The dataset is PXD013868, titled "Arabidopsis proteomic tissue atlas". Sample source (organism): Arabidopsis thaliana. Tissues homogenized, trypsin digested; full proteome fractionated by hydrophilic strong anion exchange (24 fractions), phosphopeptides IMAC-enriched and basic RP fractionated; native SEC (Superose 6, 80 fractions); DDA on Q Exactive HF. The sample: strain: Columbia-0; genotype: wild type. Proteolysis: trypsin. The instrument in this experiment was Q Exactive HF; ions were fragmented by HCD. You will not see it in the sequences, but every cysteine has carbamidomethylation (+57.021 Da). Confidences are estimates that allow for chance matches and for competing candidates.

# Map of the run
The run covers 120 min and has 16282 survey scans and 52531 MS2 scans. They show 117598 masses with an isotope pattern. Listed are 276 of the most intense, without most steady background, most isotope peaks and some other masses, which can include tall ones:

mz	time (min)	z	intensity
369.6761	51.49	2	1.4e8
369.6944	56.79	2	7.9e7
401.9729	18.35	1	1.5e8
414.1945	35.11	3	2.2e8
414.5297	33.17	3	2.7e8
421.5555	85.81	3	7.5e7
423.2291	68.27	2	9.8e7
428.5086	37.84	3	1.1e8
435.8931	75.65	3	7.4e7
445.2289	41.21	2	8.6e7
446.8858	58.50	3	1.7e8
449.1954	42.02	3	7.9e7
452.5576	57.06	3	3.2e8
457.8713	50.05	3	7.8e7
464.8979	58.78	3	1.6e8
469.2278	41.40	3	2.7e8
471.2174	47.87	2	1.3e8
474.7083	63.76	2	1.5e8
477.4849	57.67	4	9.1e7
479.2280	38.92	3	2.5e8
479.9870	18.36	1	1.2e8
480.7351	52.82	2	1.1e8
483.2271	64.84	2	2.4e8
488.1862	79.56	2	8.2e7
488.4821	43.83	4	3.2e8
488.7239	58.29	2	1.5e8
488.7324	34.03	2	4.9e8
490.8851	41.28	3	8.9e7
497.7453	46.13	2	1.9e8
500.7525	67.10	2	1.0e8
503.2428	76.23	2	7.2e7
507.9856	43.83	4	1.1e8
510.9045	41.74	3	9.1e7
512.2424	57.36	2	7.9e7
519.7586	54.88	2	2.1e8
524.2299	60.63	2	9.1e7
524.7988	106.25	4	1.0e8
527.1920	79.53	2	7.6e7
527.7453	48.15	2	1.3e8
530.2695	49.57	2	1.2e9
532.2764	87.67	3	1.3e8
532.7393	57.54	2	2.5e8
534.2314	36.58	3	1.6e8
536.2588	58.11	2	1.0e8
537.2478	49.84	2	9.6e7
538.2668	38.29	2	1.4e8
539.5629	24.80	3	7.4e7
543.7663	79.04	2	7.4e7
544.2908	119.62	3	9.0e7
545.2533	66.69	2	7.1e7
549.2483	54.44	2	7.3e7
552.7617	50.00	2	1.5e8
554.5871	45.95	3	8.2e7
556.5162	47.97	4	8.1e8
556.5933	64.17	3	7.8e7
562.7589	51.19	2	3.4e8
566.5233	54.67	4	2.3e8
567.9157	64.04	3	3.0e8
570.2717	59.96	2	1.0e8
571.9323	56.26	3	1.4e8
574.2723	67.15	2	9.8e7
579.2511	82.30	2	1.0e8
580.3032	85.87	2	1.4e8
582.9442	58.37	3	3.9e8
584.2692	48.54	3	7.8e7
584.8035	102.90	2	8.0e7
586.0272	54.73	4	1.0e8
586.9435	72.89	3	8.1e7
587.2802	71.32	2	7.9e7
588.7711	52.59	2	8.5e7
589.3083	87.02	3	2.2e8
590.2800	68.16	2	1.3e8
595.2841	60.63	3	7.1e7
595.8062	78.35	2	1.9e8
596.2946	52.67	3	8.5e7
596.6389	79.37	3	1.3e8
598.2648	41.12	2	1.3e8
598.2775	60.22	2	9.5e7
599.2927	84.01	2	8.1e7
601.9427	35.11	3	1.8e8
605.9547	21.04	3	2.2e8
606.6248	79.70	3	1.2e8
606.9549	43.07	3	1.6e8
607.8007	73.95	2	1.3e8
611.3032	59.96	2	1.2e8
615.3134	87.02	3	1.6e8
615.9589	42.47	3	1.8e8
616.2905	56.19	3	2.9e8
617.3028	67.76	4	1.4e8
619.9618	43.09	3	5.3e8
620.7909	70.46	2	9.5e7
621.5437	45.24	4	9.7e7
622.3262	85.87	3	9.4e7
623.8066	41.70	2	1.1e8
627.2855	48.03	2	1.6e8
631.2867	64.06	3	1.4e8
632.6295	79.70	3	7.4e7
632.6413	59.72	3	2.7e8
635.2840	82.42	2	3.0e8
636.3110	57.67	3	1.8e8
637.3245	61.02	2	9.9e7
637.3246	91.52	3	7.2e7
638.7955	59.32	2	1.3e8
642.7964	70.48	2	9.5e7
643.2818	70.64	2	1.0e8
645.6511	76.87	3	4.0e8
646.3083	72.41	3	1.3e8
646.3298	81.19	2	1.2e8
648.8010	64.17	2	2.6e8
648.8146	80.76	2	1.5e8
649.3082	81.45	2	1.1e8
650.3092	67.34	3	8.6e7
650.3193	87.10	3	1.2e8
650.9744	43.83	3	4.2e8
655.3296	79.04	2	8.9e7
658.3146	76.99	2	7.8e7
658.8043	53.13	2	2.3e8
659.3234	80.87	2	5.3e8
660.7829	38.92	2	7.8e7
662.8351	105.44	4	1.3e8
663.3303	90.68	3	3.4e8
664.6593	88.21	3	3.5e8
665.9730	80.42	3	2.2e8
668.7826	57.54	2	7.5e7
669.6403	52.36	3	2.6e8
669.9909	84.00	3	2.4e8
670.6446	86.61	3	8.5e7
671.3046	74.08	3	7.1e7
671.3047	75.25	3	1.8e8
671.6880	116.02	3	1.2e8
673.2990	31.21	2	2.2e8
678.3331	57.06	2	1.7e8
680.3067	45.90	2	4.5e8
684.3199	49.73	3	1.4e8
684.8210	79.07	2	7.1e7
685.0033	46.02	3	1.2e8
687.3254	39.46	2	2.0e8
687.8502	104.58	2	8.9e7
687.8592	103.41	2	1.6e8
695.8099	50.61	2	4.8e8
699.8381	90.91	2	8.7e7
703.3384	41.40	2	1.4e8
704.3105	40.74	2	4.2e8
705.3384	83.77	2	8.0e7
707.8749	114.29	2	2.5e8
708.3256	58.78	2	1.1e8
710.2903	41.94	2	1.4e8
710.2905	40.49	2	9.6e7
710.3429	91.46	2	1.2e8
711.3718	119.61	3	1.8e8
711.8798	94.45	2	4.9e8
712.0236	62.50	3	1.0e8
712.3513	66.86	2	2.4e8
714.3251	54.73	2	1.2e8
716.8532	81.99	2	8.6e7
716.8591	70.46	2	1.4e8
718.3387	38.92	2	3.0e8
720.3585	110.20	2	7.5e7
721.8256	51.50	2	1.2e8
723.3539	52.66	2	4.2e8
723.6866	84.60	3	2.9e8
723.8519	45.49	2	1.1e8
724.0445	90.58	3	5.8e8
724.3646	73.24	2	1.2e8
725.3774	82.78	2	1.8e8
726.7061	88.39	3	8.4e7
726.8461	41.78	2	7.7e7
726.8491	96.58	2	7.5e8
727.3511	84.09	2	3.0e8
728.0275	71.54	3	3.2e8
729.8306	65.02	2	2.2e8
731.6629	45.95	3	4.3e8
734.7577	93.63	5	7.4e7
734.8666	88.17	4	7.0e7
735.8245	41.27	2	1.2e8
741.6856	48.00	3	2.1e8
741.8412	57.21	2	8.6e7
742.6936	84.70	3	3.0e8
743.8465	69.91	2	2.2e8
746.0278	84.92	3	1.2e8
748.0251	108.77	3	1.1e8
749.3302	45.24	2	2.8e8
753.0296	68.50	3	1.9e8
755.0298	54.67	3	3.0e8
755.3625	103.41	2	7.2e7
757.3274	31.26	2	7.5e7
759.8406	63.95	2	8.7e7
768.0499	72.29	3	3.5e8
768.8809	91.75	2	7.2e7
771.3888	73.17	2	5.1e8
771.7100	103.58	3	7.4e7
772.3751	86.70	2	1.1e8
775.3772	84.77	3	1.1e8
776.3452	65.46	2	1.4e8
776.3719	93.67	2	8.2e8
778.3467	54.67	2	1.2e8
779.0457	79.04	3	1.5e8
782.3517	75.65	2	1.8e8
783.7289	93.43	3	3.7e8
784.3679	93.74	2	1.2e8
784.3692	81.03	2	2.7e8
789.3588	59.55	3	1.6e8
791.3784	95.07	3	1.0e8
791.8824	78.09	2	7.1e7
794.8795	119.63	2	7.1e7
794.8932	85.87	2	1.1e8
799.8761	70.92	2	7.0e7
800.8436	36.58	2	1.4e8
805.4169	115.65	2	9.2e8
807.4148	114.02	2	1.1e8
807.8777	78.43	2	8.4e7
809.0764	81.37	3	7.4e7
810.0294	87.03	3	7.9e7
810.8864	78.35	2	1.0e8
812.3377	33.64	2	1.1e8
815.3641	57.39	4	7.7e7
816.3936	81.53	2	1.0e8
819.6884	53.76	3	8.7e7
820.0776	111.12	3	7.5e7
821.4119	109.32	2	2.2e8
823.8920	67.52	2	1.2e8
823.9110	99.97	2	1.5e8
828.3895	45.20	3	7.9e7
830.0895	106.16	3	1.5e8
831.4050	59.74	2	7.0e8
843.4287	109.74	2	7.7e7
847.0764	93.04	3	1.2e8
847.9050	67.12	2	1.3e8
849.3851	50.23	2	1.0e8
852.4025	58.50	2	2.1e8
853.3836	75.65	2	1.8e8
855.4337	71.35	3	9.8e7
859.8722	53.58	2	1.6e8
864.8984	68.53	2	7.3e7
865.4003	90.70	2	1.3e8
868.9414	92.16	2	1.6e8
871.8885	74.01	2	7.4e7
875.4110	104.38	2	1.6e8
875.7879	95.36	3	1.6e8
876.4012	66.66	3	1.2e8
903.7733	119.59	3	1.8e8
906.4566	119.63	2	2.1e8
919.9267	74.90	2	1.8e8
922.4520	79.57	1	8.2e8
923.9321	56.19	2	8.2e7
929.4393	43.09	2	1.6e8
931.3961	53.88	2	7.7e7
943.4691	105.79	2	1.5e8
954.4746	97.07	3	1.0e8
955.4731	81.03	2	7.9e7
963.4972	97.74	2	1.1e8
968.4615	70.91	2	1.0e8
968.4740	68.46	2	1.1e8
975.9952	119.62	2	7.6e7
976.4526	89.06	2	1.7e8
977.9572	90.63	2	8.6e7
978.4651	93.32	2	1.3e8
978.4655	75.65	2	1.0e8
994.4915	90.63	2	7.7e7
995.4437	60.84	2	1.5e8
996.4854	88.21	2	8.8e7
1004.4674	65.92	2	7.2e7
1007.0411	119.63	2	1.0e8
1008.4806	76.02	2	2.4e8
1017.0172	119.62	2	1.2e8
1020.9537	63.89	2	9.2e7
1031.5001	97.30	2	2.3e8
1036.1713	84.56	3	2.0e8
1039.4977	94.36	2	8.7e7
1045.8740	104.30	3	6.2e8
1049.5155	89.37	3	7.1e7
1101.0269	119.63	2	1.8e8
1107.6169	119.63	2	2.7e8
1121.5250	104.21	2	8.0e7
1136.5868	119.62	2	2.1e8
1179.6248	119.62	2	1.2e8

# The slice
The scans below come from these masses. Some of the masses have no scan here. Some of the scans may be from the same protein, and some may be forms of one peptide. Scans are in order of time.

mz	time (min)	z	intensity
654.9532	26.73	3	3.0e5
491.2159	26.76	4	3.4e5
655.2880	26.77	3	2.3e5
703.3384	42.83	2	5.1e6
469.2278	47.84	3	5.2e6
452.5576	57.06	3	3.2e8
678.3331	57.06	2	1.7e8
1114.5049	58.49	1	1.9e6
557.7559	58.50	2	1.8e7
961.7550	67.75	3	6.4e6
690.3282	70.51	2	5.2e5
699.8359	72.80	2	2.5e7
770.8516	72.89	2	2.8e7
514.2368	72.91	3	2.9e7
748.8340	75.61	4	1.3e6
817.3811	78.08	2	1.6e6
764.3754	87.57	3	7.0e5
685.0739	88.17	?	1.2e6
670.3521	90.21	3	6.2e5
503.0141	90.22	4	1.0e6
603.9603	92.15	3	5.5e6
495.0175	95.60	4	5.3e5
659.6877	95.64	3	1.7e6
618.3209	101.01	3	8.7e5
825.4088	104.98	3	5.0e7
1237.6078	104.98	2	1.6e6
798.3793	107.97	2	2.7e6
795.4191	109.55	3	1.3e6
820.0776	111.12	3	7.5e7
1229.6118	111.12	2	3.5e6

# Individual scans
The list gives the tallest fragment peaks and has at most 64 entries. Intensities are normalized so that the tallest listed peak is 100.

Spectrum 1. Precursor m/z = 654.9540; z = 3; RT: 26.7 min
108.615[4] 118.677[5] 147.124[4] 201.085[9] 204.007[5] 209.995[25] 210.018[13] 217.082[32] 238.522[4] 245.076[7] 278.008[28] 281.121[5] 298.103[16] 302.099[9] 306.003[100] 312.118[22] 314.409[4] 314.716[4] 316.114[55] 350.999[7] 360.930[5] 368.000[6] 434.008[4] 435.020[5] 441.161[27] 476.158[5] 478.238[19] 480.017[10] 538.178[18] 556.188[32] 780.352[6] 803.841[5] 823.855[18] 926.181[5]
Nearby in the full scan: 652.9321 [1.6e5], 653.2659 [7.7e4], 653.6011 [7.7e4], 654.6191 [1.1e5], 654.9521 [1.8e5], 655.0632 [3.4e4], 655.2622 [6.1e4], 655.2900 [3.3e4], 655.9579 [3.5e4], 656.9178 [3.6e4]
Top hit: TDVSTDGDTDHRDLGSDR isolated at M+1
Reliability: toss-up
Other candidates: -
From: Transcription factor TGA6 (TGA6, Q39140), if the peptide is right
Ions assigned: b2 217.08, y8^2+ 478.24, y15^2+ 823.86, y14^2+ 780.35

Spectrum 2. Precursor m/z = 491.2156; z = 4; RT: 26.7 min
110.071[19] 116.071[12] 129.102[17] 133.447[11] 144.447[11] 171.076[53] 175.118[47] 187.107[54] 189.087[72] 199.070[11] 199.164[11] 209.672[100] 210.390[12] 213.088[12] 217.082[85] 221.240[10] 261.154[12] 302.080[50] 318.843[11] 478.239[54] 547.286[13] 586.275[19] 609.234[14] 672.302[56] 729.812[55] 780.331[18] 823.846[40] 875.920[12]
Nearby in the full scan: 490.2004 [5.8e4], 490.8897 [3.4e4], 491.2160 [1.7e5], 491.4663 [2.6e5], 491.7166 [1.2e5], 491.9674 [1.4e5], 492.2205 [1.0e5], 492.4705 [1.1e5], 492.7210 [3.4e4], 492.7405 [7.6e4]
Top hit: TDVSTDGDTDHRDLGSDR
Reliability: near certain
Other candidates: -
From: Transcription factor TGA6 (TGA6, Q39140)
Ions assigned: b2 217.08, a2 189.09, y12^2+ 672.30, y13^2+ 729.81, int(VS) 187.11, y8^2+ 478.24, y1 175.12, y15^2+ 823.85, Imm-H 110.07, y10^2+ 586.28, y14^2+ 780.33, y5 547.29, b2-H2O 199.07

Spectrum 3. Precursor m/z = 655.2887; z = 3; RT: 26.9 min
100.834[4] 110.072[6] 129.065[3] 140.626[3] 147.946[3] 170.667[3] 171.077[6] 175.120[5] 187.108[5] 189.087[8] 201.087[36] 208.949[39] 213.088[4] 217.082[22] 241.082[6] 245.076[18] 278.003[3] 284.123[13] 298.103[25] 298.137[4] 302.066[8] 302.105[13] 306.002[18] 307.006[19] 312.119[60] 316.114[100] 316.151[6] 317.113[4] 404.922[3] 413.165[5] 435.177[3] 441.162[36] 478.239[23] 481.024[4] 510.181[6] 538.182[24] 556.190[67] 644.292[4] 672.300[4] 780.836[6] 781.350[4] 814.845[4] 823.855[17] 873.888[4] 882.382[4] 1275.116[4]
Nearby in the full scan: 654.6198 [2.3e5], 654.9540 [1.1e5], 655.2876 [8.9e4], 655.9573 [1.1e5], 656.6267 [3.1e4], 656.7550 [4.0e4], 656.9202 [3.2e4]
Top hit: TDVSTDGDTDHRDLGSDR isolated at M+2
Reliability: very likely
Other candidates: -
From: Transcription factor TGA6 (TGA6, Q39140)
Ions assigned: y8^2+ 478.24, b2 217.08, y15^2+ 823.86, a2 189.09, Imm-H 110.07, b3 316.15, y1 175.12, y12^2+ 672.30, b3-H2O 298.14, y15-H2O^2+ 814.85

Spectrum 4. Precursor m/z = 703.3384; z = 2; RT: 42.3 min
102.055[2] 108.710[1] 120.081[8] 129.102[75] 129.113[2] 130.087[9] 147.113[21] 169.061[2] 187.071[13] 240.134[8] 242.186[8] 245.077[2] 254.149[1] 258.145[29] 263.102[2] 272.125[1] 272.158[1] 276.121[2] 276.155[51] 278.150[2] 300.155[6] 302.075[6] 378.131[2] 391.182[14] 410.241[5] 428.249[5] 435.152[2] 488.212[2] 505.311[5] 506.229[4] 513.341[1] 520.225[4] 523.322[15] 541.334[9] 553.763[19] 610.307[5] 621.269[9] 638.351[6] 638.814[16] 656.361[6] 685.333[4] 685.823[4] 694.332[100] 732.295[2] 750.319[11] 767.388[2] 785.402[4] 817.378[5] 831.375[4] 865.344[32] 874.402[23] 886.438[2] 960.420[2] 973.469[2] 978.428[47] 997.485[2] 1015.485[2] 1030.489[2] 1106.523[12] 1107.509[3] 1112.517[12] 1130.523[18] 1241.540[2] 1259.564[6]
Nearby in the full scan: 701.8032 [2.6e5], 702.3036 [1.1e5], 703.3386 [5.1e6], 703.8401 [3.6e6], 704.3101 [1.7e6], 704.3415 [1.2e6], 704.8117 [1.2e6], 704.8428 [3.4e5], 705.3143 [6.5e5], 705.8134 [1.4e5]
Top hit: EGLKLDETEDEK
Reliability: near certain
Other candidates: -
From: Heat shock protein 90-2 (HSP90-2, P55737) (or a close relative)
Ions assigned: p-H2O^2+ 694.33, y1-H2O 129.10, y2 276.16, y8 978.43, y7 865.34, y2-H2O 258.15, y1 147.11, y9^2+ 553.76, b10 1130.52, y11^2+ 638.81, b5-H2O 523.32, y3 391.18, b2 187.07, b10-H2O 1112.52, y9 1106.52, y6 750.32, y5 621.27, y1-NH3 130.09, b5 541.33, int(LK) 242.19, b11 1259.56, b6-H2O 638.35, b3 300.16, b6 656.36, b4-H2O 410.24, b4 428.25, y10^2+ 610.31, b7 785.40, y4 520.23, b11-H2O 1241.54, b9 1015.49, y8-H2O 960.42, b9-H2O 997.49, b2-H2O 169.06, b7-H2O 767.39, a1 102.06, int(DE) 245.08, a3 272.16, a5 513.34
Apparently also in the isolation window: FDDGVGGDNEVQR, charge 2, m/z 704.31; its peaks: b2 263.10, b3 378.13, b4 435.15, y7 817.38, y8 874.40, y9 973.47, y10 1030.49

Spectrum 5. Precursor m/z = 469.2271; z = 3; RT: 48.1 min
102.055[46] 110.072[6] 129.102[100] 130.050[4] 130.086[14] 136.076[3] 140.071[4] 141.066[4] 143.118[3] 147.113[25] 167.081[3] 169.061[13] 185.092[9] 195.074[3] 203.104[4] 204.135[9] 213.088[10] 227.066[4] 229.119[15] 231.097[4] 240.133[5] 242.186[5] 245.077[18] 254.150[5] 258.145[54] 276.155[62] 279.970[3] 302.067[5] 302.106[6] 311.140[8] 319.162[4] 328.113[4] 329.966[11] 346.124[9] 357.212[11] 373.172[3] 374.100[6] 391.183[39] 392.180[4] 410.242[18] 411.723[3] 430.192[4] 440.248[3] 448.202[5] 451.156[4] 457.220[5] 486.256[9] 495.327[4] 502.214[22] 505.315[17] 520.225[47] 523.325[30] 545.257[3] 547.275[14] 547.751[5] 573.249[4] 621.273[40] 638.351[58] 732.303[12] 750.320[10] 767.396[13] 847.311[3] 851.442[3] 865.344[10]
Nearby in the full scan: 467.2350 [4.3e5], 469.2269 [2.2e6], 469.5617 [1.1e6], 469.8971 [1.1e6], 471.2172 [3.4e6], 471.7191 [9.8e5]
Same neutral mass as scan 4, at another charge, but 6 min later. The peaks in common include that scan's y1, y2, y3, y4, y5, y6 and y7.
Top hit: EGLKLDETEDEK
Reliability: near certain
Other candidates: -
From: Heat shock protein 90-2 (HSP90-2, P55737) (or a close relative)
Ions assigned: y1-H2O 129.10, y2 276.16, b6-H2O 638.35, y2-H2O 258.15, y4 520.23, a1 102.06, y5 621.27, y3 391.18, b5-H2O 523.33, y1 147.11, y4-H2O 502.21, b4-H2O 410.24, int(DE) 245.08, int(LD) 229.12, y1-NH3 130.09, b2-H2O 169.06, b7-H2O 767.40, y6-H2O 732.30, int(KLD) 357.21, y7 865.34, y6 750.32, int(ET-H2O) 213.09, int(KLDE) 486.26, int(DET) 346.12, y5^2+ 311.14, int(LK) 242.19, int(ET) 231.10, int(DE-H2O) 227.07, int(DET-H2O) 328.11, int(ET-CO) 203.10, y3-H2O 373.17, y9-NH3^2+ 545.26

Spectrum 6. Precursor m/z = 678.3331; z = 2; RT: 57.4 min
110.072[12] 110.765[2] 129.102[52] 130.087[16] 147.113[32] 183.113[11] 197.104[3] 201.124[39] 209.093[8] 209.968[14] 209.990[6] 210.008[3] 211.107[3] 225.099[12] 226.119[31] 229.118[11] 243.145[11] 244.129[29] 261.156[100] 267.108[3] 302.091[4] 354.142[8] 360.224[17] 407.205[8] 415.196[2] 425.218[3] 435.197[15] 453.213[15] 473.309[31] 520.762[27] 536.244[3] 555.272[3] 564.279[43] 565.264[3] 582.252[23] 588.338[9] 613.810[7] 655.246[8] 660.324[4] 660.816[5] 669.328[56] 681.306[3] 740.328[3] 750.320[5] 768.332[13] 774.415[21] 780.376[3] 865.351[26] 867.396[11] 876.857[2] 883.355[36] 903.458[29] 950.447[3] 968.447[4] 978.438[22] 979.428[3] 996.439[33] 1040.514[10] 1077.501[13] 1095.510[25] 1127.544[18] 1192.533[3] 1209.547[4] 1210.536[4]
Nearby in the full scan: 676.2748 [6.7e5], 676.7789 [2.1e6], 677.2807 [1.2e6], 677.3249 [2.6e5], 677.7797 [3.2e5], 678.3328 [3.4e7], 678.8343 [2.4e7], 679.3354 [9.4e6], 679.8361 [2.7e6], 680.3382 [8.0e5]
Top hit: EVSHEWDLVNK
Reliability: near certain
Other candidates: -
From: Heat shock protein 90-2 (HSP90-2, P55737) (or a close relative)
Ions assigned: y2 261.16, p-H2O^2+ 669.33, y1-H2O 129.10, y9^2+ 564.28, a2 201.12, b7 883.36, b8 996.44, y1 147.11, y4 473.31, y7 903.46, y2-NH3 244.13, y8^2+ 520.76, b7-H2O 865.35, b9 1095.51, b5 582.25, b8-H2O 978.44, y6 774.42, y9 1127.54, y3 360.22, y1-NH3 130.09, b4 453.21, b4-H2O 435.20, b6 768.33, b9-H2O 1077.50, int(SH) 225.10, Imm-H 110.07, b2 229.12, y2-H2O 243.15, y8 1040.51, y5 588.34, int(SHE) 354.14, y10^2+ 613.81, b6-H2O 750.32, a8 968.45, b10 1209.55, int(SH-CO) 197.10, b2-H2O 211.11, b10-NH3 1192.53, a4 425.22, int(HE) 267.11, y9-H2O^2+ 555.27, int(WDL) 415.20

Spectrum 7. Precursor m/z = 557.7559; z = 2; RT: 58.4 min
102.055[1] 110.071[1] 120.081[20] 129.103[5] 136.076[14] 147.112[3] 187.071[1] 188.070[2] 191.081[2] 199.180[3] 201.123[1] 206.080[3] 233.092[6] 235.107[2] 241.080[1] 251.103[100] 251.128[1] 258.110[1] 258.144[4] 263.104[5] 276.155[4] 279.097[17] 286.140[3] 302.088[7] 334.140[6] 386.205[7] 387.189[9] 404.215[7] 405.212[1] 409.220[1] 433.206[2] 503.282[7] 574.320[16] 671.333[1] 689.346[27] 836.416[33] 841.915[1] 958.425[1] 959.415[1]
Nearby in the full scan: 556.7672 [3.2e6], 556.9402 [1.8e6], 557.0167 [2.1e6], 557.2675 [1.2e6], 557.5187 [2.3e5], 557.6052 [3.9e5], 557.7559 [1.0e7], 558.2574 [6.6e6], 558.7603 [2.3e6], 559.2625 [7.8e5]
Top hit: DYFDAVQEK
Reliability: near certain
Other candidates: -
From: Protein MANNAN SYNTHESIS-RELATED 2 (MSR2, Q0WPA5)
Ions assigned: a2 251.10, y7 836.42, y6 689.35, Imm-F 120.08, b2 279.10, y5 574.32, Imm-Y 136.08, y3-NH3 387.19, y3 404.22, y4 503.28, y3-H2O 386.21, int(FDA) 334.14, y1-H2O 129.10, int(FD) 263.10, y2 276.16, y2-H2O 258.14, y1 147.11, int(DAV) 286.14, int(FD-CO) 235.11, int(FDAV) 433.21, int(DA) 187.07, Imm-E 102.06, int(QE) 258.11, y6-H2O 671.33

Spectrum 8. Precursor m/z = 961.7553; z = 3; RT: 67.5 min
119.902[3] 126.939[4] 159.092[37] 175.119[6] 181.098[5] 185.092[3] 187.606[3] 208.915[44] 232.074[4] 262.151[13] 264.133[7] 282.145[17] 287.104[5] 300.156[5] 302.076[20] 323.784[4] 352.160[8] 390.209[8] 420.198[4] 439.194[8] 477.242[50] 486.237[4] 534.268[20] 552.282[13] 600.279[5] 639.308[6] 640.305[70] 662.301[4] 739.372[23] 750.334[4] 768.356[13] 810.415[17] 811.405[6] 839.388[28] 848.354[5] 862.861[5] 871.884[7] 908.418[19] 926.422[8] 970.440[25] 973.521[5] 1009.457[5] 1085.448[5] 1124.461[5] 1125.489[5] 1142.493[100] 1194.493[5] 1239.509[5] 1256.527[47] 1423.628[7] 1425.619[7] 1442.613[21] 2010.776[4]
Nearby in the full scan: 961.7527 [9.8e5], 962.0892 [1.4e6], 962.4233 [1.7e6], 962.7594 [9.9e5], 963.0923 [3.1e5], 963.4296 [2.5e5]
Top hit: DVHSISEASTDPTTWNGDCAVYSQSR
Reliability: near certain
Other candidates: -
From: Probable galactinol--sucrose galactosyltransferase 6 (RFS6, Q8RX87)
Ions assigned: b11 1142.49, y5 640.31, y4 477.24, y11 1256.53, Imm-W 159.09, b8 839.39, y8 970.44, y6 739.37, y12 1442.61, b5-H2O 534.27, b9-H2O 908.42, y7 810.42, int(PTT-H2O) 282.15, y2 262.15, b7 768.36, b5 552.28, b3 352.16, b4 439.19, b9 926.42, y3 390.21, b14-H2O 1423.63, y1 175.12, b6 639.31, int(PTT) 300.16, int(PTTWN) 600.28, b10-H2O 1009.46, y11-NH3 1239.51, b7-H2O 750.33, int(CA) 232.07, b8^2+ 420.20, int(PTTW) 486.24

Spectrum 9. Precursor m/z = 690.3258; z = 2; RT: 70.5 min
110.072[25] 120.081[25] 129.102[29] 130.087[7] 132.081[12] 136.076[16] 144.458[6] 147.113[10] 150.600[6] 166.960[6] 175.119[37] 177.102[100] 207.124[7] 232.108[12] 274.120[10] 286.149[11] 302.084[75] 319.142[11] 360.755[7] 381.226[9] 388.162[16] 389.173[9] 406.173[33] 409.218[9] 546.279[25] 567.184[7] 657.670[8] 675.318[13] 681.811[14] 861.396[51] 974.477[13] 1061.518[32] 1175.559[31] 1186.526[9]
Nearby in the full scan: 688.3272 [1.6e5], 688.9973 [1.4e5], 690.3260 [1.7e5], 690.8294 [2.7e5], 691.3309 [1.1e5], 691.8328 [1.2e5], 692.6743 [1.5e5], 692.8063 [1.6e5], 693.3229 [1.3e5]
Top hit: unassigned

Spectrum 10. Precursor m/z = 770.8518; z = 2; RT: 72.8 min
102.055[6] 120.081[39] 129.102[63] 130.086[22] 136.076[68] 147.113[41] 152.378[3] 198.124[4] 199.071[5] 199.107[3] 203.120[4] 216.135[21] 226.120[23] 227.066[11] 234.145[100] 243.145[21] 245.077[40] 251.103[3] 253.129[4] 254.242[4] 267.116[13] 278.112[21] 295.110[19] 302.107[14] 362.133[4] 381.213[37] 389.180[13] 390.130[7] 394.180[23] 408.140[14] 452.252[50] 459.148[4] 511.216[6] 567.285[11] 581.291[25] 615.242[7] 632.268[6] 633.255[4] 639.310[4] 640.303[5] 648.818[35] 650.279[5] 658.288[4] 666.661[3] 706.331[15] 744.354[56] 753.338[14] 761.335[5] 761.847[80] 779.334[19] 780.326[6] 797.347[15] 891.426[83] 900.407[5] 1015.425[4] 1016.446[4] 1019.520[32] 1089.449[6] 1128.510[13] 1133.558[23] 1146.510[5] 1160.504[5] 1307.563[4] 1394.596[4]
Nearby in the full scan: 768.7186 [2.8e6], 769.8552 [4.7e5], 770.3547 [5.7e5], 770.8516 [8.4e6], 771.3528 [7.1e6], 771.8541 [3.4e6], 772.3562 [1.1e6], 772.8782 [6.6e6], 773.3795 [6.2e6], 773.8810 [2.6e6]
Top hit: EDYNKFYEAFSK
Reliability: near certain
Other candidates: -
From: Heat shock protein 90-2 (HSP90-2, P55737) (or a close relative)
Ions assigned: y2 234.15, y7 891.43, p-H2O^2+ 761.85, Imm-Y 136.08, y1-H2O 129.10, y6 744.35, y4 452.25, y1 147.11, b2 245.08, Imm-F 120.08, y3 381.21, y10^2+ 648.82, y8 1019.52, y5 581.29, y9 1133.56, y1-NH3 130.09, int(NK) 243.15, int(YN) 278.11, y2-H2O 216.14, b6-H2O 779.33, y11^2+ 706.33, b6 797.35, b3 408.14, b2-H2O 227.07, y9^2+ 567.29, b3-H2O 390.13, a1 102.06, b6-NH3 780.33, int(FYEA) 511.22, b8 1089.45, b5-H2O 632.27, y10-NH3^2+ 640.30, b5 650.28, b5-NH3 633.26, b10 1307.56, b11 1394.60

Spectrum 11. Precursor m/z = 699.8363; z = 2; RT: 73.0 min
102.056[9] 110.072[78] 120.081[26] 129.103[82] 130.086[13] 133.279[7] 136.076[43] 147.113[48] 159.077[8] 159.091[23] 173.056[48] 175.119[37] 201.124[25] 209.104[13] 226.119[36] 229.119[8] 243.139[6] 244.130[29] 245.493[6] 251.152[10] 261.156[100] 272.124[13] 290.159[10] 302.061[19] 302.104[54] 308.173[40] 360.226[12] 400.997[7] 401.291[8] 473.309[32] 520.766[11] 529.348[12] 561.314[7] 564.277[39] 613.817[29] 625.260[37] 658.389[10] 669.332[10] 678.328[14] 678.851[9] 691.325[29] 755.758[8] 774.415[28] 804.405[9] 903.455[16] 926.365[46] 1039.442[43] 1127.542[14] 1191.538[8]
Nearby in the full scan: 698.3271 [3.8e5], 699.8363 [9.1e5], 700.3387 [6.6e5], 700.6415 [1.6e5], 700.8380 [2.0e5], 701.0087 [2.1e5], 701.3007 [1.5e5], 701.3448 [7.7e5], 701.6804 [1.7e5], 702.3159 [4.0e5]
Compared with scan 6, this peptide measures about 43.01 Da heavier. Recurring here: scan 6's y3, y4, y6, y7, y8^2+, y9, y9^2+ and y10^2+. Shifted by that mass: that scan's b2 to 272.12, b5 to 625.26, b7 to 926.37, b8 to 1039.44.
Top hit: [Carbamyl]-EVSHEWDLVNK
Reliability: very likely
Other candidates: -
From: Heat shock protein 90-2 (HSP90-2, P55737) (or a close relative)
Ions assigned: y2 261.16, y1-H2O 129.10, Imm-H 110.07, y1 147.11, b1 173.06, b7 926.37, b8 1039.44, y9^2+ 564.28, b5 625.26, y4 473.31, p-NH3^2+ 691.33, a2 244.13, y10^2+ 613.82, y6 774.42, int(DL-CO) 201.12, Imm-W 159.09, y7 903.46, y9 1127.54, b2 272.12, y1-NH3 130.09, y3 360.23, y8^2+ 520.77, Imm-E 102.06, int(DL) 229.12

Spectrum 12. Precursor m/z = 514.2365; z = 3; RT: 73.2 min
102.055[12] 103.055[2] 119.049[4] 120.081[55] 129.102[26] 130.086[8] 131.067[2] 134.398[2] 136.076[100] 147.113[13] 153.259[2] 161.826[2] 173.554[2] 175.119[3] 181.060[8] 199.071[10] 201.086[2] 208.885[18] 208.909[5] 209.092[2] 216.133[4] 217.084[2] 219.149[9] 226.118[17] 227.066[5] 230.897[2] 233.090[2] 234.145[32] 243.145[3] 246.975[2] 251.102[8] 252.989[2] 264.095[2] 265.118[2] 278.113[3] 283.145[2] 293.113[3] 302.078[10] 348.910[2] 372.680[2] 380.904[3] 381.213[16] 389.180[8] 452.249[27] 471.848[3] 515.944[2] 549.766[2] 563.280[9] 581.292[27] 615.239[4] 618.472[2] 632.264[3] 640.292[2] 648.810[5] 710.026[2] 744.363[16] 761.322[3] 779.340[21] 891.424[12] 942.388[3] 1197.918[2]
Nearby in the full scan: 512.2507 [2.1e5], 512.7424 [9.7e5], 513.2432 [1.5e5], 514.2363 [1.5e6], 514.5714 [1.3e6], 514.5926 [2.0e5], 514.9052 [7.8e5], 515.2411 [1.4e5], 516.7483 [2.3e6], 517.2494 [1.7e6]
The same neutral mass as scan 10, at another charge and at about the same time. The peaks in common include that scan's y1, y2, y3, y4, y5, y6, y7 and y10^2+.
Top hit: EDYNKFYEAFSK
Reliability: near certain
Other candidates: -
From: Heat shock protein 90-2 (HSP90-2, P55737) (or a close relative)
Ions assigned: Imm-Y 136.08, Imm-F 120.08, y2 234.15, y5 581.29, y4 452.25, y1-H2O 129.10, b6-H2O 779.34, y6 744.36, y3 381.21, y1 147.11, a1 102.06, y7 891.42, y5-H2O 563.28, y1-NH3 130.09, b2-H2O 227.07, y10^2+ 648.81, y2-H2O 216.13, int(YN) 278.11, int(NK) 243.15, int(YE) 293.11, b5-H2O 632.26, int(EA) 201.09, y6^2+ 372.68, int(YE-CO) 265.12, a2 217.08

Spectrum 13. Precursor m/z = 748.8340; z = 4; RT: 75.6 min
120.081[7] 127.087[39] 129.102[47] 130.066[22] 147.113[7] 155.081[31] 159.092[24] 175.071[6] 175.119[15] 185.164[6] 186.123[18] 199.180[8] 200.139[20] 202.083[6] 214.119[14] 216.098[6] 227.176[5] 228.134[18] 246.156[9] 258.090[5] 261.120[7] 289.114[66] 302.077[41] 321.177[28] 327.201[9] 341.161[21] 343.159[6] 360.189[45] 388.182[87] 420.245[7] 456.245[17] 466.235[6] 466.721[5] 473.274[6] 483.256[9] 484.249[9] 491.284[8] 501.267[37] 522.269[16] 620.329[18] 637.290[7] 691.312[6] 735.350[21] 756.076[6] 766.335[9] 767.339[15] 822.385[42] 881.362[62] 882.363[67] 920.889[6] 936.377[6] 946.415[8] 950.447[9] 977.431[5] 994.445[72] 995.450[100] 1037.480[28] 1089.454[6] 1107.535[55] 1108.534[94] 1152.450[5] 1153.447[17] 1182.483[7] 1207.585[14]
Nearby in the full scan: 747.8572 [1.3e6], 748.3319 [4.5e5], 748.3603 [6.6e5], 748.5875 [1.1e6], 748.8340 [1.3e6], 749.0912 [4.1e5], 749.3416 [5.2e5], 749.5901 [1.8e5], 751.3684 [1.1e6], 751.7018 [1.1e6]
Top hit: GPWMEDSHELKPCWSISQSDEAVSSK isolated at M+2
Reliability: very likely
Other candidates: -
From: Protein MANNAN SYNTHESIS-RELATED 2 (MSR2, Q0WPA5)
Ions assigned: y1-H2O 129.10, y8 822.39, a2 127.09, b2 155.08, y10 1037.48, y3 321.18, Imm-W 159.09, b3 341.16, y7 735.35, y6 620.33, y9 950.45, y5 491.28, y4 420.25, y1 147.11, b10 1182.48, b15^2+ 920.89, y5-H2O 473.27, y9-H2O^2+ 466.72, b16^2+ 977.43

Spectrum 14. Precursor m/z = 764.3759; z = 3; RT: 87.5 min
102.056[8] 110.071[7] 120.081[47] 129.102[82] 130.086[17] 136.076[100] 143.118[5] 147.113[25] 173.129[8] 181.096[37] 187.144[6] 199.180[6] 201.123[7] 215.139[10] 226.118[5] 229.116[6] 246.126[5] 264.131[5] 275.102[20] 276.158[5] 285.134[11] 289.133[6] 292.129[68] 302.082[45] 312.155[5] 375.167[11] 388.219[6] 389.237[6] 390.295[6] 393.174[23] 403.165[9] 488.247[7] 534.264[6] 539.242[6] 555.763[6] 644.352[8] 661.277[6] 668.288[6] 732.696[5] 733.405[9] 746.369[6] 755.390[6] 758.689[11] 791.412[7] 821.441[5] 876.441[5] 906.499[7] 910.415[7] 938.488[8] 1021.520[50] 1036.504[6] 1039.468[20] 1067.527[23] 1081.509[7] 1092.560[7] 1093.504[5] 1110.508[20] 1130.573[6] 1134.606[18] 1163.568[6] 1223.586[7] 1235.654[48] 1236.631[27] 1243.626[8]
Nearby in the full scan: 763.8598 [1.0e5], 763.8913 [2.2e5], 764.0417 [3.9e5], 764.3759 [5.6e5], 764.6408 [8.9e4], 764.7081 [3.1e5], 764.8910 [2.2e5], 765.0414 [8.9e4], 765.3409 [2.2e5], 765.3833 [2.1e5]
Top hit: KCLELFFEIAENKEDYNK isolated at M+1
Reliability: near certain
Other candidates: -
From: Heat shock protein 90-2 (HSP90-2, P55737) (or a close relative)
Ions assigned: Imm-Y 136.08, y1-H2O 129.10, Imm-F 120.08, y1 147.11, b8 1067.53, y8 1039.47, y9 1110.51, y1-NH3 130.09, int(CLE) 403.17, b5 644.35, Imm-E 102.06, b7 938.49, y10 1223.59, y17^2+ 1081.51, y7 910.42, b6 791.41, b8^2+ 534.26, y4 539.24, b9-NH3 1163.57, y5 668.29, y9^2+ 555.76, b2 289.13, b14^2+ 876.44

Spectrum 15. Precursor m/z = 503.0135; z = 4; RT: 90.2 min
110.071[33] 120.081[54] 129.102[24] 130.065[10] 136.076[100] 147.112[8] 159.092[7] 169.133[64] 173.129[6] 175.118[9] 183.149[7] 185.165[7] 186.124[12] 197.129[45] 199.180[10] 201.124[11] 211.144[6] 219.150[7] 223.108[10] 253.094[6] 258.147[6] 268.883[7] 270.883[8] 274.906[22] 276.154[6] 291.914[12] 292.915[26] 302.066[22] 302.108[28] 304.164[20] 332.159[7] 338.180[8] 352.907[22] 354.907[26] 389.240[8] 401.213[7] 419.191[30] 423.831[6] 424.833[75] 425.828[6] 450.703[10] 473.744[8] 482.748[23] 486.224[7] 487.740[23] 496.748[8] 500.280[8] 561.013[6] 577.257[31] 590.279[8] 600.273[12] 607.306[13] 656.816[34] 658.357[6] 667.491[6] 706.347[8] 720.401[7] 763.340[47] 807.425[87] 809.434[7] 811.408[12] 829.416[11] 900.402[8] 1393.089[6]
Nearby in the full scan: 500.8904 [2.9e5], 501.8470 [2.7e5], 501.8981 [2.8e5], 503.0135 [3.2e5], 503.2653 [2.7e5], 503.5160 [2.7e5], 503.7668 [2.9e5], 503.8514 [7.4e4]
Top hit: KHSEFISYPISLW[Dioxidation]IEK
Reliability: very likely
Other candidates: -
From: Heat shock protein 90-2 (HSP90-2, P55737) (or a close relative)
Ions assigned: Imm-Y 136.08, y6 807.43, Imm-F 120.08, Imm-H 110.07, int(SLW[Dioxidation]) 419.19, y1-H2O 129.10, b8-H2O^2+ 487.74, y4^2+ 304.16, y4 607.31, b7-H2O 811.41, b7 829.42, b8^2+ 496.75, y4-NH3 590.28, y8-H2O^2+ 500.28, y1 147.11, y3 389.24, y5 720.40, Imm-W 159.09, y2-H2O 258.15, y2 276.15

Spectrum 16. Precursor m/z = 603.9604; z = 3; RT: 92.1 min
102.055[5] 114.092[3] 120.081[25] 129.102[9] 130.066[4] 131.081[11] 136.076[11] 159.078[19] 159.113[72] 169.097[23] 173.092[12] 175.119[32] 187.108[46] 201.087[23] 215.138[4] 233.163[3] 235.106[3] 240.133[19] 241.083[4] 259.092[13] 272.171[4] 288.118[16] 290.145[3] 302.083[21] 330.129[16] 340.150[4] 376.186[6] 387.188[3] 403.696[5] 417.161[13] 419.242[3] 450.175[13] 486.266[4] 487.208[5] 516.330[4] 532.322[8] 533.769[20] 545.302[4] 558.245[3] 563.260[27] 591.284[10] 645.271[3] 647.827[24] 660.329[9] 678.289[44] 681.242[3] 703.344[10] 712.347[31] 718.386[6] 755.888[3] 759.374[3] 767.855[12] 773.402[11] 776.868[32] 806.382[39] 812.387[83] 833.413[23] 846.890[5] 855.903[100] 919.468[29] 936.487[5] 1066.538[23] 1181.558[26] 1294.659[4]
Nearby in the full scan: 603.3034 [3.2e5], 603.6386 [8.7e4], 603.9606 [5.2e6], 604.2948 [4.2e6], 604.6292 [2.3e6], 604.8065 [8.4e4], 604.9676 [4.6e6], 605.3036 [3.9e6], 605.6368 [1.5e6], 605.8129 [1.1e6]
Top hit: VSAEELDFLKDICDR
Reliability: near certain
Other candidates: -
From: Serine/threonine-protein phosphatase 7 inactive homolog (At5g10900, Q9LEV0)
Ions assigned: y14^2+ 855.90, y13^2+ 812.39, a2 159.11, b2 187.11, y5 678.29, y6 806.38, y1 175.12, y12^2+ 776.87, y11^2+ 712.35, y7 919.47, y4 563.26, y9 1181.56, Imm-F 120.08, y10^2+ 647.83, b2-H2O 169.10, y8 1066.54, int(AE) 201.09, y8^2+ 533.77, b3-H2O 240.13, int(SA) 159.08, int(SAE) 288.12, int(AEE) 330.13, y3 450.18, int(SAEE) 417.16, int(EE) 259.09, y12-H2O^2+ 767.86, int(AE-CO) 173.09, int(SA-CO) 131.08, y11-H2O^2+ 703.34, y9^2+ 591.28, int(LDF) 376.19, y14-H2O^2+ 846.89, Imm-E 102.06, y6^2+ 403.70, y10 1294.66, int(EE-H2O) 241.08, b4 387.19, y2 290.15

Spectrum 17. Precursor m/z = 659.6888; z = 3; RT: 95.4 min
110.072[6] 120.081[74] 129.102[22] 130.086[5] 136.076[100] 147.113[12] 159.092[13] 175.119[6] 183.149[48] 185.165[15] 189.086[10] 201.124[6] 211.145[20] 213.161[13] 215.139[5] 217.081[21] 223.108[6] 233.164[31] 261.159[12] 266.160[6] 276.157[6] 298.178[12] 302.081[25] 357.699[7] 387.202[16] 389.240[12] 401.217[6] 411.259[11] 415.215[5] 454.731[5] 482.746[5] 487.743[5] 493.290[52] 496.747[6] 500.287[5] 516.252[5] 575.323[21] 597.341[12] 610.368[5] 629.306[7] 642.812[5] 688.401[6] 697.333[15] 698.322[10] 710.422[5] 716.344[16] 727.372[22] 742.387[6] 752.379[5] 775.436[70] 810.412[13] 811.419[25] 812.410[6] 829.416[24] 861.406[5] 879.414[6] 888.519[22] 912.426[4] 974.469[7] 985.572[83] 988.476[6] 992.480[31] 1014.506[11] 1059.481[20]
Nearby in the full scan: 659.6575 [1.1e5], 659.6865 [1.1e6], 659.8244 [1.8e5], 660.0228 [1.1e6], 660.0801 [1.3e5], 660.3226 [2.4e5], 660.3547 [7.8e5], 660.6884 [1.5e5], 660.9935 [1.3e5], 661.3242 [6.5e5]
Compared with scan 15, the neutral mass is about 31.98 Da lighter. The peaks in common include scan 15's b7, b8^2+, y1, y2 and y3. Moved by the same mass: that scan's y4 to 575.32, y6 to 775.44.
Top hit: KHSEFISYPISLWIEK
Reliability: near certain
Other candidates: -
From: Heat shock protein 90-2 (HSP90-2, P55737) (or a close relative)
Ions assigned: Imm-Y 136.08, y8 985.57, Imm-F 120.08, y6 775.44, y8^2+ 493.29, int(PI-CO) 183.15, b8 992.48, int(FI-CO) 233.16, b7-H2O 811.42, b7 829.42, y1-H2O 129.10, y7 888.52, int(SE) 217.08, y4 575.32, int(PI) 211.15, int(SLW) 387.20, Imm-W 159.09, int(PISLW) 597.34, int(FI) 261.16, int(PIS) 298.18, y3 389.24, y1 147.11, int(PISL) 411.26, int(SE-CO) 189.09, b5 629.31, b8-H2O 974.47, b6 742.39, b2 266.16, b8^2+ 496.75, y2 276.16, int(IS) 201.12, Imm-H 110.07, y5 688.40, y1-NH3 130.09, int(ISLW) 500.29, b7^2+ 415.22, b8-H2O^2+ 487.74, int(PISLWI) 710.42

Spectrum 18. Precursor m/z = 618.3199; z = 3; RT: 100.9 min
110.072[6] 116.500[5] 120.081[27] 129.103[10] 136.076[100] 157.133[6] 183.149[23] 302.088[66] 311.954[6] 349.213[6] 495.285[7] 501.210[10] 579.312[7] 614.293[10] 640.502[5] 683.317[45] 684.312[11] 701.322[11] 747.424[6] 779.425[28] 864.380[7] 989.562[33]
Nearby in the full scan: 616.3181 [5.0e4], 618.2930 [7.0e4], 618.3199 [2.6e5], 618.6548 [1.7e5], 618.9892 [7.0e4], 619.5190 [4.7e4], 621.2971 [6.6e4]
Top hit: HSEFISYPISLW[Trp->Kynurenin]IEK
Reliability: toss-up
Other candidates: -
From: Heat shock protein 90-2 (HSP90-2, P55737) (or a close relative), if the peptide is right
Ions assigned: Imm-Y 136.08, b6-H2O 683.32, y8 989.56, y6 779.43, Imm-F 120.08, b6 701.32, b5 614.29, y1-H2O 129.10, b4 501.21, y8^2+ 495.29, y4 579.31, b7 864.38, Imm-H 110.07

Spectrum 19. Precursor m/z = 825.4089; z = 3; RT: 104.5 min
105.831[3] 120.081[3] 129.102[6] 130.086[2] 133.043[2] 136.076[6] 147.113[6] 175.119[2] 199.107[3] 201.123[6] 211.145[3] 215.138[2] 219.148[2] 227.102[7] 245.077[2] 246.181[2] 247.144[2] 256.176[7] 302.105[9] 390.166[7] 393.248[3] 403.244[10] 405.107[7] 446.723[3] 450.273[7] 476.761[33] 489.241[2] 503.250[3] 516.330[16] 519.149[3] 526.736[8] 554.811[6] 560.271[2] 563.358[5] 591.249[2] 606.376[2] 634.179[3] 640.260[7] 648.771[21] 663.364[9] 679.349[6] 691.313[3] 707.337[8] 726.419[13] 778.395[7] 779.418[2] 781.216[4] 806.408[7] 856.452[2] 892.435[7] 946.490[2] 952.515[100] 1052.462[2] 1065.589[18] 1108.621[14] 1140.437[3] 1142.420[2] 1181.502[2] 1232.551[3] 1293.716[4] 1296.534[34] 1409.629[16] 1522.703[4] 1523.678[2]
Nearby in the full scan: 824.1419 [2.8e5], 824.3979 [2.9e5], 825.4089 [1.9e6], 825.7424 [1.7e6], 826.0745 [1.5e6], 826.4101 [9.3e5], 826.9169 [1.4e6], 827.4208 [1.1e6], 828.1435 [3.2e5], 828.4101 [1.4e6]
Top hit: RVFIM[Oxidation]DNCEDIIPEYLGFVK
Reliability: near certain
Other candidates: -
From: Heat shock protein 90-2 (HSP90-2, P55737) (or a close relative)
Ions assigned: y8 952.52, b10 1296.53, y8^2+ 476.76, b10^2+ 648.77, y9 1065.59, b4 516.33, b11 1409.63, y6 726.42, b3 403.24, b5 663.36, b8^2+ 526.74, int(PEYLGF) 707.34, int(PE) 227.10, b6 778.40, int(CED) 405.11, b10-NH3^2+ 640.26, b7 892.44, b2 256.18, int(PEY) 390.17, y4 450.27, Imm-Y 136.08, y1 147.11, y1-H2O 129.10, y5 563.36, y11 1293.72, b12 1522.70, b2-NH3^2+ 120.08, y3 393.25, int(DNCE) 519.15, int(PE-CO) 199.11, int(IP) 211.15, int(IPEY) 503.25, b7^2+ 446.72, int(VF) 247.14, int(ED) 245.08, b9 1181.50, b8 1052.46, int(VF-CO) 219.15, y2 246.18, int(PEYLG) 560.27, y1-NH3 130.09, Imm-C(cam) 133.04

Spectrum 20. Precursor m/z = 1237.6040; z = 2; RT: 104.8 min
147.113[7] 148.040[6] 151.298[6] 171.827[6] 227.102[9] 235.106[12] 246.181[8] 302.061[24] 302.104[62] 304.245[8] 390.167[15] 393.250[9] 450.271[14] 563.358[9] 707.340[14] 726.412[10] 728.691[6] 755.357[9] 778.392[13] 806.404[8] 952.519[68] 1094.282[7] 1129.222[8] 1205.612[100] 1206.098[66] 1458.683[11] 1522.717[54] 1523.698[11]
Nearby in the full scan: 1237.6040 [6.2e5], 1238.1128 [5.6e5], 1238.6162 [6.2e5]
The same neutral mass as scan 19, at another charge and at about the same time. Recurring here: scan 19's b12, y1, y2, y3, y4, y5, y6 and y8.
Top hit: RVFIM[Oxidation]DNCEDIIPEYLGFVK
Reliability: very likely
Other candidates: -
From: Heat shock protein 90-2 (HSP90-2, P55737) (or a close relative)
Ions assigned: p-CH4SO^2+ 1205.61, y8 952.52, b12 1522.72, int(PEY) 390.17, int(PEYLGF) 707.34, y4 450.27, b6 778.39, y6 726.41, y5 563.36, y3 393.25, y2 246.18, y1 147.11

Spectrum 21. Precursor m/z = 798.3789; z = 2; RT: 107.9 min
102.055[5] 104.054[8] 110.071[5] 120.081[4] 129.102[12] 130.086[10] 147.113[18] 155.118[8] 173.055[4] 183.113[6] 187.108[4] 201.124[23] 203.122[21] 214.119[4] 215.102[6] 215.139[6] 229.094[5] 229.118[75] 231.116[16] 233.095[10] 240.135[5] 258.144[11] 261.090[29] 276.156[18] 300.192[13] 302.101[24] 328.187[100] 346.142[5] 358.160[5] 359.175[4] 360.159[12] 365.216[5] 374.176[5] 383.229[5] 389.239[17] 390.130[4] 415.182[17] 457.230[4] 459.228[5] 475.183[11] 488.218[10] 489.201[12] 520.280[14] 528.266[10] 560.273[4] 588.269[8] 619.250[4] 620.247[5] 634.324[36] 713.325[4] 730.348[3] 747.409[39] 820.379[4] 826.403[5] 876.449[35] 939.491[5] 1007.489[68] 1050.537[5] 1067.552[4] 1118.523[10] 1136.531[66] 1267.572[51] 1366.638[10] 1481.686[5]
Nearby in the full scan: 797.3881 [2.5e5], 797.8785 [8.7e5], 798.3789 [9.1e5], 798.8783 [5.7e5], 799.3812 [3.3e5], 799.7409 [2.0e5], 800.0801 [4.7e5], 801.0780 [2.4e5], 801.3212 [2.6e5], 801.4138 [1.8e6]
Top hit: LDVMEMEINMLEK isolated at M+1
Reliability: near certain
Other candidates: -
From: Probable choline kinase 2 (At1g74320, Q8L518)
Ions assigned: b3 328.19, b2 229.12, y8 1007.49, y9 1136.53, y10 1267.57, y6 747.41, y5 634.32, y7 876.45, int(ME) 261.09, a2 201.12, int(VM-CO) 203.12, y1 147.11, y2 276.16, y3 389.24, int(VM) 231.12, y4 520.28, a3 300.19, int(VME) 360.16, y1-H2O 129.10, y2-H2O 258.14, int(DVME) 475.18, y9-H2O 1118.52, int(ME-CO) 233.10, y11 1366.64, y1-NH3 130.09, int(MEIN) 488.22, b5 588.27, Imm-M 104.05, int(DV) 215.10, int(MEI) 374.18, b4 459.23, Imm-E 102.06, int(DVM) 346.14, a5 560.27, int(INM) 359.18, int(EME) 390.13, int(DV-CO) 187.11

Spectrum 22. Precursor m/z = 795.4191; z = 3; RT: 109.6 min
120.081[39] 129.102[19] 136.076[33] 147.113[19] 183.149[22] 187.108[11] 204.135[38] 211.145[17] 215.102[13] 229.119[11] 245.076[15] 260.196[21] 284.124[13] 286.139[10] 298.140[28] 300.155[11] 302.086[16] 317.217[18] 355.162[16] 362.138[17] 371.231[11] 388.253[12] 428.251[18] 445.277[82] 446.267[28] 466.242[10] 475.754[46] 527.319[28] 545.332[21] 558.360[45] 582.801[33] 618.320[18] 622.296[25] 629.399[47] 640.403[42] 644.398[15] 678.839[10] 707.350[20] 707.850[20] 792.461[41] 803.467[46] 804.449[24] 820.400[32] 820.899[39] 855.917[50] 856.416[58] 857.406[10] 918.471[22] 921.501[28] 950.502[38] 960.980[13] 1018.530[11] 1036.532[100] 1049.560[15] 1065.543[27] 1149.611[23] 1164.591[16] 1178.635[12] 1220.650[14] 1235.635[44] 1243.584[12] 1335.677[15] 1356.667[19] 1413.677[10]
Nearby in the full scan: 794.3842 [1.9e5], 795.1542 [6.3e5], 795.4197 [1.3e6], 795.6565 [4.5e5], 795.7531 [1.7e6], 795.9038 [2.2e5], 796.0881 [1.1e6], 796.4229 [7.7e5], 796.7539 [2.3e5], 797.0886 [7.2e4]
Top hit: KGIEVLYM[Oxidation]VDAIDEYAIGQLK
Reliability: near certain
Other candidates: -
From: Heat shock protein 90-2 (HSP90-2, P55737) (or a close relative)
Ions assigned: y9 1036.53, y4 445.28, y6 629.40, b8^2+ 475.75, b7 803.47, y5 558.36, b11 1235.64, b6 640.40, y7 792.46, b8 950.50, Imm-Y 136.08, b10^2+ 582.80, b5 527.32, y8 921.50, y10 1149.61, y2 260.20, y1-H2O 129.10, y1 147.11, b4 428.25, b11^2+ 618.32, int(M[Oxidation]VD) 362.14, b10 1164.59, b9 1049.56, int(DE) 245.08, y12 1335.68, y11 1220.65, int(VD) 215.10, y3 388.25, y3-NH3 371.23, int(GIE) 300.16, int(VD-CO) 187.11, int(EV) 229.12, int(VDA) 286.14

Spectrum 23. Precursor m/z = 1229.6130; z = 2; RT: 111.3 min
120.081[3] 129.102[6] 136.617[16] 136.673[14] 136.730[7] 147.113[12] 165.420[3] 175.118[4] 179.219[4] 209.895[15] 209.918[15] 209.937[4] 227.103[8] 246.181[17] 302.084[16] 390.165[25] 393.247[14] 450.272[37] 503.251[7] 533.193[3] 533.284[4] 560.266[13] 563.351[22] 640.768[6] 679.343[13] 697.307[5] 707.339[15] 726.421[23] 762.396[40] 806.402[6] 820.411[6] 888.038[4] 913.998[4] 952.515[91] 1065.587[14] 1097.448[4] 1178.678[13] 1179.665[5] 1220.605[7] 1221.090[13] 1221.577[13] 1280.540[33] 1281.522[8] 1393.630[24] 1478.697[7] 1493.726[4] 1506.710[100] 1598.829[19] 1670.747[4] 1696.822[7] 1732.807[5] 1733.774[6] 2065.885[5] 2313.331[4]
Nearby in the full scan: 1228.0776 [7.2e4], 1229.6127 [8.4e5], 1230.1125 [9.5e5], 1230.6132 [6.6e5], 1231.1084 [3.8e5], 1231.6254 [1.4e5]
Relative to scan 20, the neutral mass is about 15.98 Da lighter. Recurring here: that scan's y1, y2, y3, y4, y5, y6 and y8. Moved by the same mass: that scan's b6 to 762.40, b12 to 1506.71.
Top hit: RVFIMDNCEDIIPEYLGFVK
Reliability: near certain
Other candidates: -
From: Heat shock protein 90-2 (HSP90-2, P55737) (or a close relative)
Ions assigned: b12 1506.71, y8 952.52, b6 762.40, y4 450.27, b10 1280.54, int(PEY) 390.17, b11 1393.63, y6 726.42, y5 563.35, y2 246.18, int(PEYLGF) 707.34, y3 393.25, y9 1065.59, p-NH3^2+ 1221.09, y10 1178.68, y1 147.11, int(PE) 227.10, p-H2O^2+ 1220.61, int(IPEY) 503.25, y14 1696.82, y1-H2O 129.10, b10^2+ 640.77, b14 1732.81, b11^2+ 697.31, Imm-F 120.08

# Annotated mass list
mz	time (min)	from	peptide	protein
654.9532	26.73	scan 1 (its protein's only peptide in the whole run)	TDVSTDGDTDHRDLGSDR isolated at M+1 (uncertain)	TGA6, if the peptide is right (rests on one peptide)
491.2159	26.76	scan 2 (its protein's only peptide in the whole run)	TDVSTDGDTDHRDLGSDR	TGA6 (rests on one peptide)
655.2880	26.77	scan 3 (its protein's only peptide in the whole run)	TDVSTDGDTDHRDLGSDR isolated at M+2	TGA6 (rests on one peptide)
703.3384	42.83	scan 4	EGLKLDETEDEK	HSP90-2 (or a close relative)
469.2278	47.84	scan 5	EGLKLDETEDEK	HSP90-2 (or a close relative)
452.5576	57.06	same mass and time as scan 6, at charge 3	EVSHEWDLVNK	HSP90-2 (or a close relative)
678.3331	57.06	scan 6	EVSHEWDLVNK	HSP90-2 (or a close relative)
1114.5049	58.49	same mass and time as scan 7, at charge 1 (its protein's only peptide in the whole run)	DYFDAVQEK	MSR2 (rests on one peptide)
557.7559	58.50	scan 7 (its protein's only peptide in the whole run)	DYFDAVQEK	MSR2 (rests on one peptide)
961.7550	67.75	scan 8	DVHSISEASTDPTTWNGDCAVYSQSR	RFS6
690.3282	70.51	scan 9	no label	-
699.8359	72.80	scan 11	[Carbamyl]-EVSHEWDLVNK	HSP90-2 (or a close relative)
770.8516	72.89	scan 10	EDYNKFYEAFSK	HSP90-2 (or a close relative)
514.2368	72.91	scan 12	EDYNKFYEAFSK	HSP90-2 (or a close relative)
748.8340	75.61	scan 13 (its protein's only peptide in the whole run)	GPWMEDSHELKPCWSISQSDEAVSSK isolated at M+2	MSR2 (rests on one peptide)
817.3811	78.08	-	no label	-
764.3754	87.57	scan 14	KCLELFFEIAENKEDYNK isolated at M+1	HSP90-2 (or a close relative)
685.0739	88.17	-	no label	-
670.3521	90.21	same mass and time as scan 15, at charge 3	KHSEFISYPISLW[Dioxidation]IEK	HSP90-2 (or a close relative)
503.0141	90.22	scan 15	KHSEFISYPISLW[Dioxidation]IEK	HSP90-2 (or a close relative)
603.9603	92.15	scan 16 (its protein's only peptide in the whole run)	VSAEELDFLKDICDR	At5g10900 (rests on one peptide)
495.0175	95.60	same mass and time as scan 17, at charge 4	KHSEFISYPISLWIEK	HSP90-2 (or a close relative)
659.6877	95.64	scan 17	KHSEFISYPISLWIEK	HSP90-2 (or a close relative)
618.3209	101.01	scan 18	HSEFISYPISLW[Trp->Kynurenin]IEK (only a guess)	HSP90-2 (or a close relative), if the peptide is right
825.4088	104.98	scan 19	RVFIM[Oxidation]DNCEDIIPEYLGFVK	HSP90-2 (or a close relative)
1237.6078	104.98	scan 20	RVFIM[Oxidation]DNCEDIIPEYLGFVK	HSP90-2 (or a close relative)
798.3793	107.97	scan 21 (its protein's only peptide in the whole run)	LDVMEMEINMLEK isolated at M+1	At1g74320 (rests on one peptide)
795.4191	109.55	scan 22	KGIEVLYM[Oxidation]VDAIDEYAIGQLK	HSP90-2 (or a close relative)
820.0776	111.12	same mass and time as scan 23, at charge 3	RVFIMDNCEDIIPEYLGFVK	HSP90-2 (or a close relative)
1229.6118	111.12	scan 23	RVFIMDNCEDIIPEYLGFVK	HSP90-2 (or a close relative)

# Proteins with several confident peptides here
- Scans 4, 5, 6, 10, 11, 12, 14, 15, 17, 19, 20, 22 and 23: 7 peptides of Heat shock protein 90-2 (HSP90-2, P55737). These scans cover residues 197-212, 253-263, 338-357, 390-414, 485-505 and 518-529 of its 699 residues. Each could also come from a close relative. Scan 18 may belong here too.
- Scans 7 and 13: 2 peptides of Protein MANNAN SYNTHESIS-RELATED 2 (MSR2, Q0WPA5). These scans cover residues 28-36 and 67-92 of its 423 residues.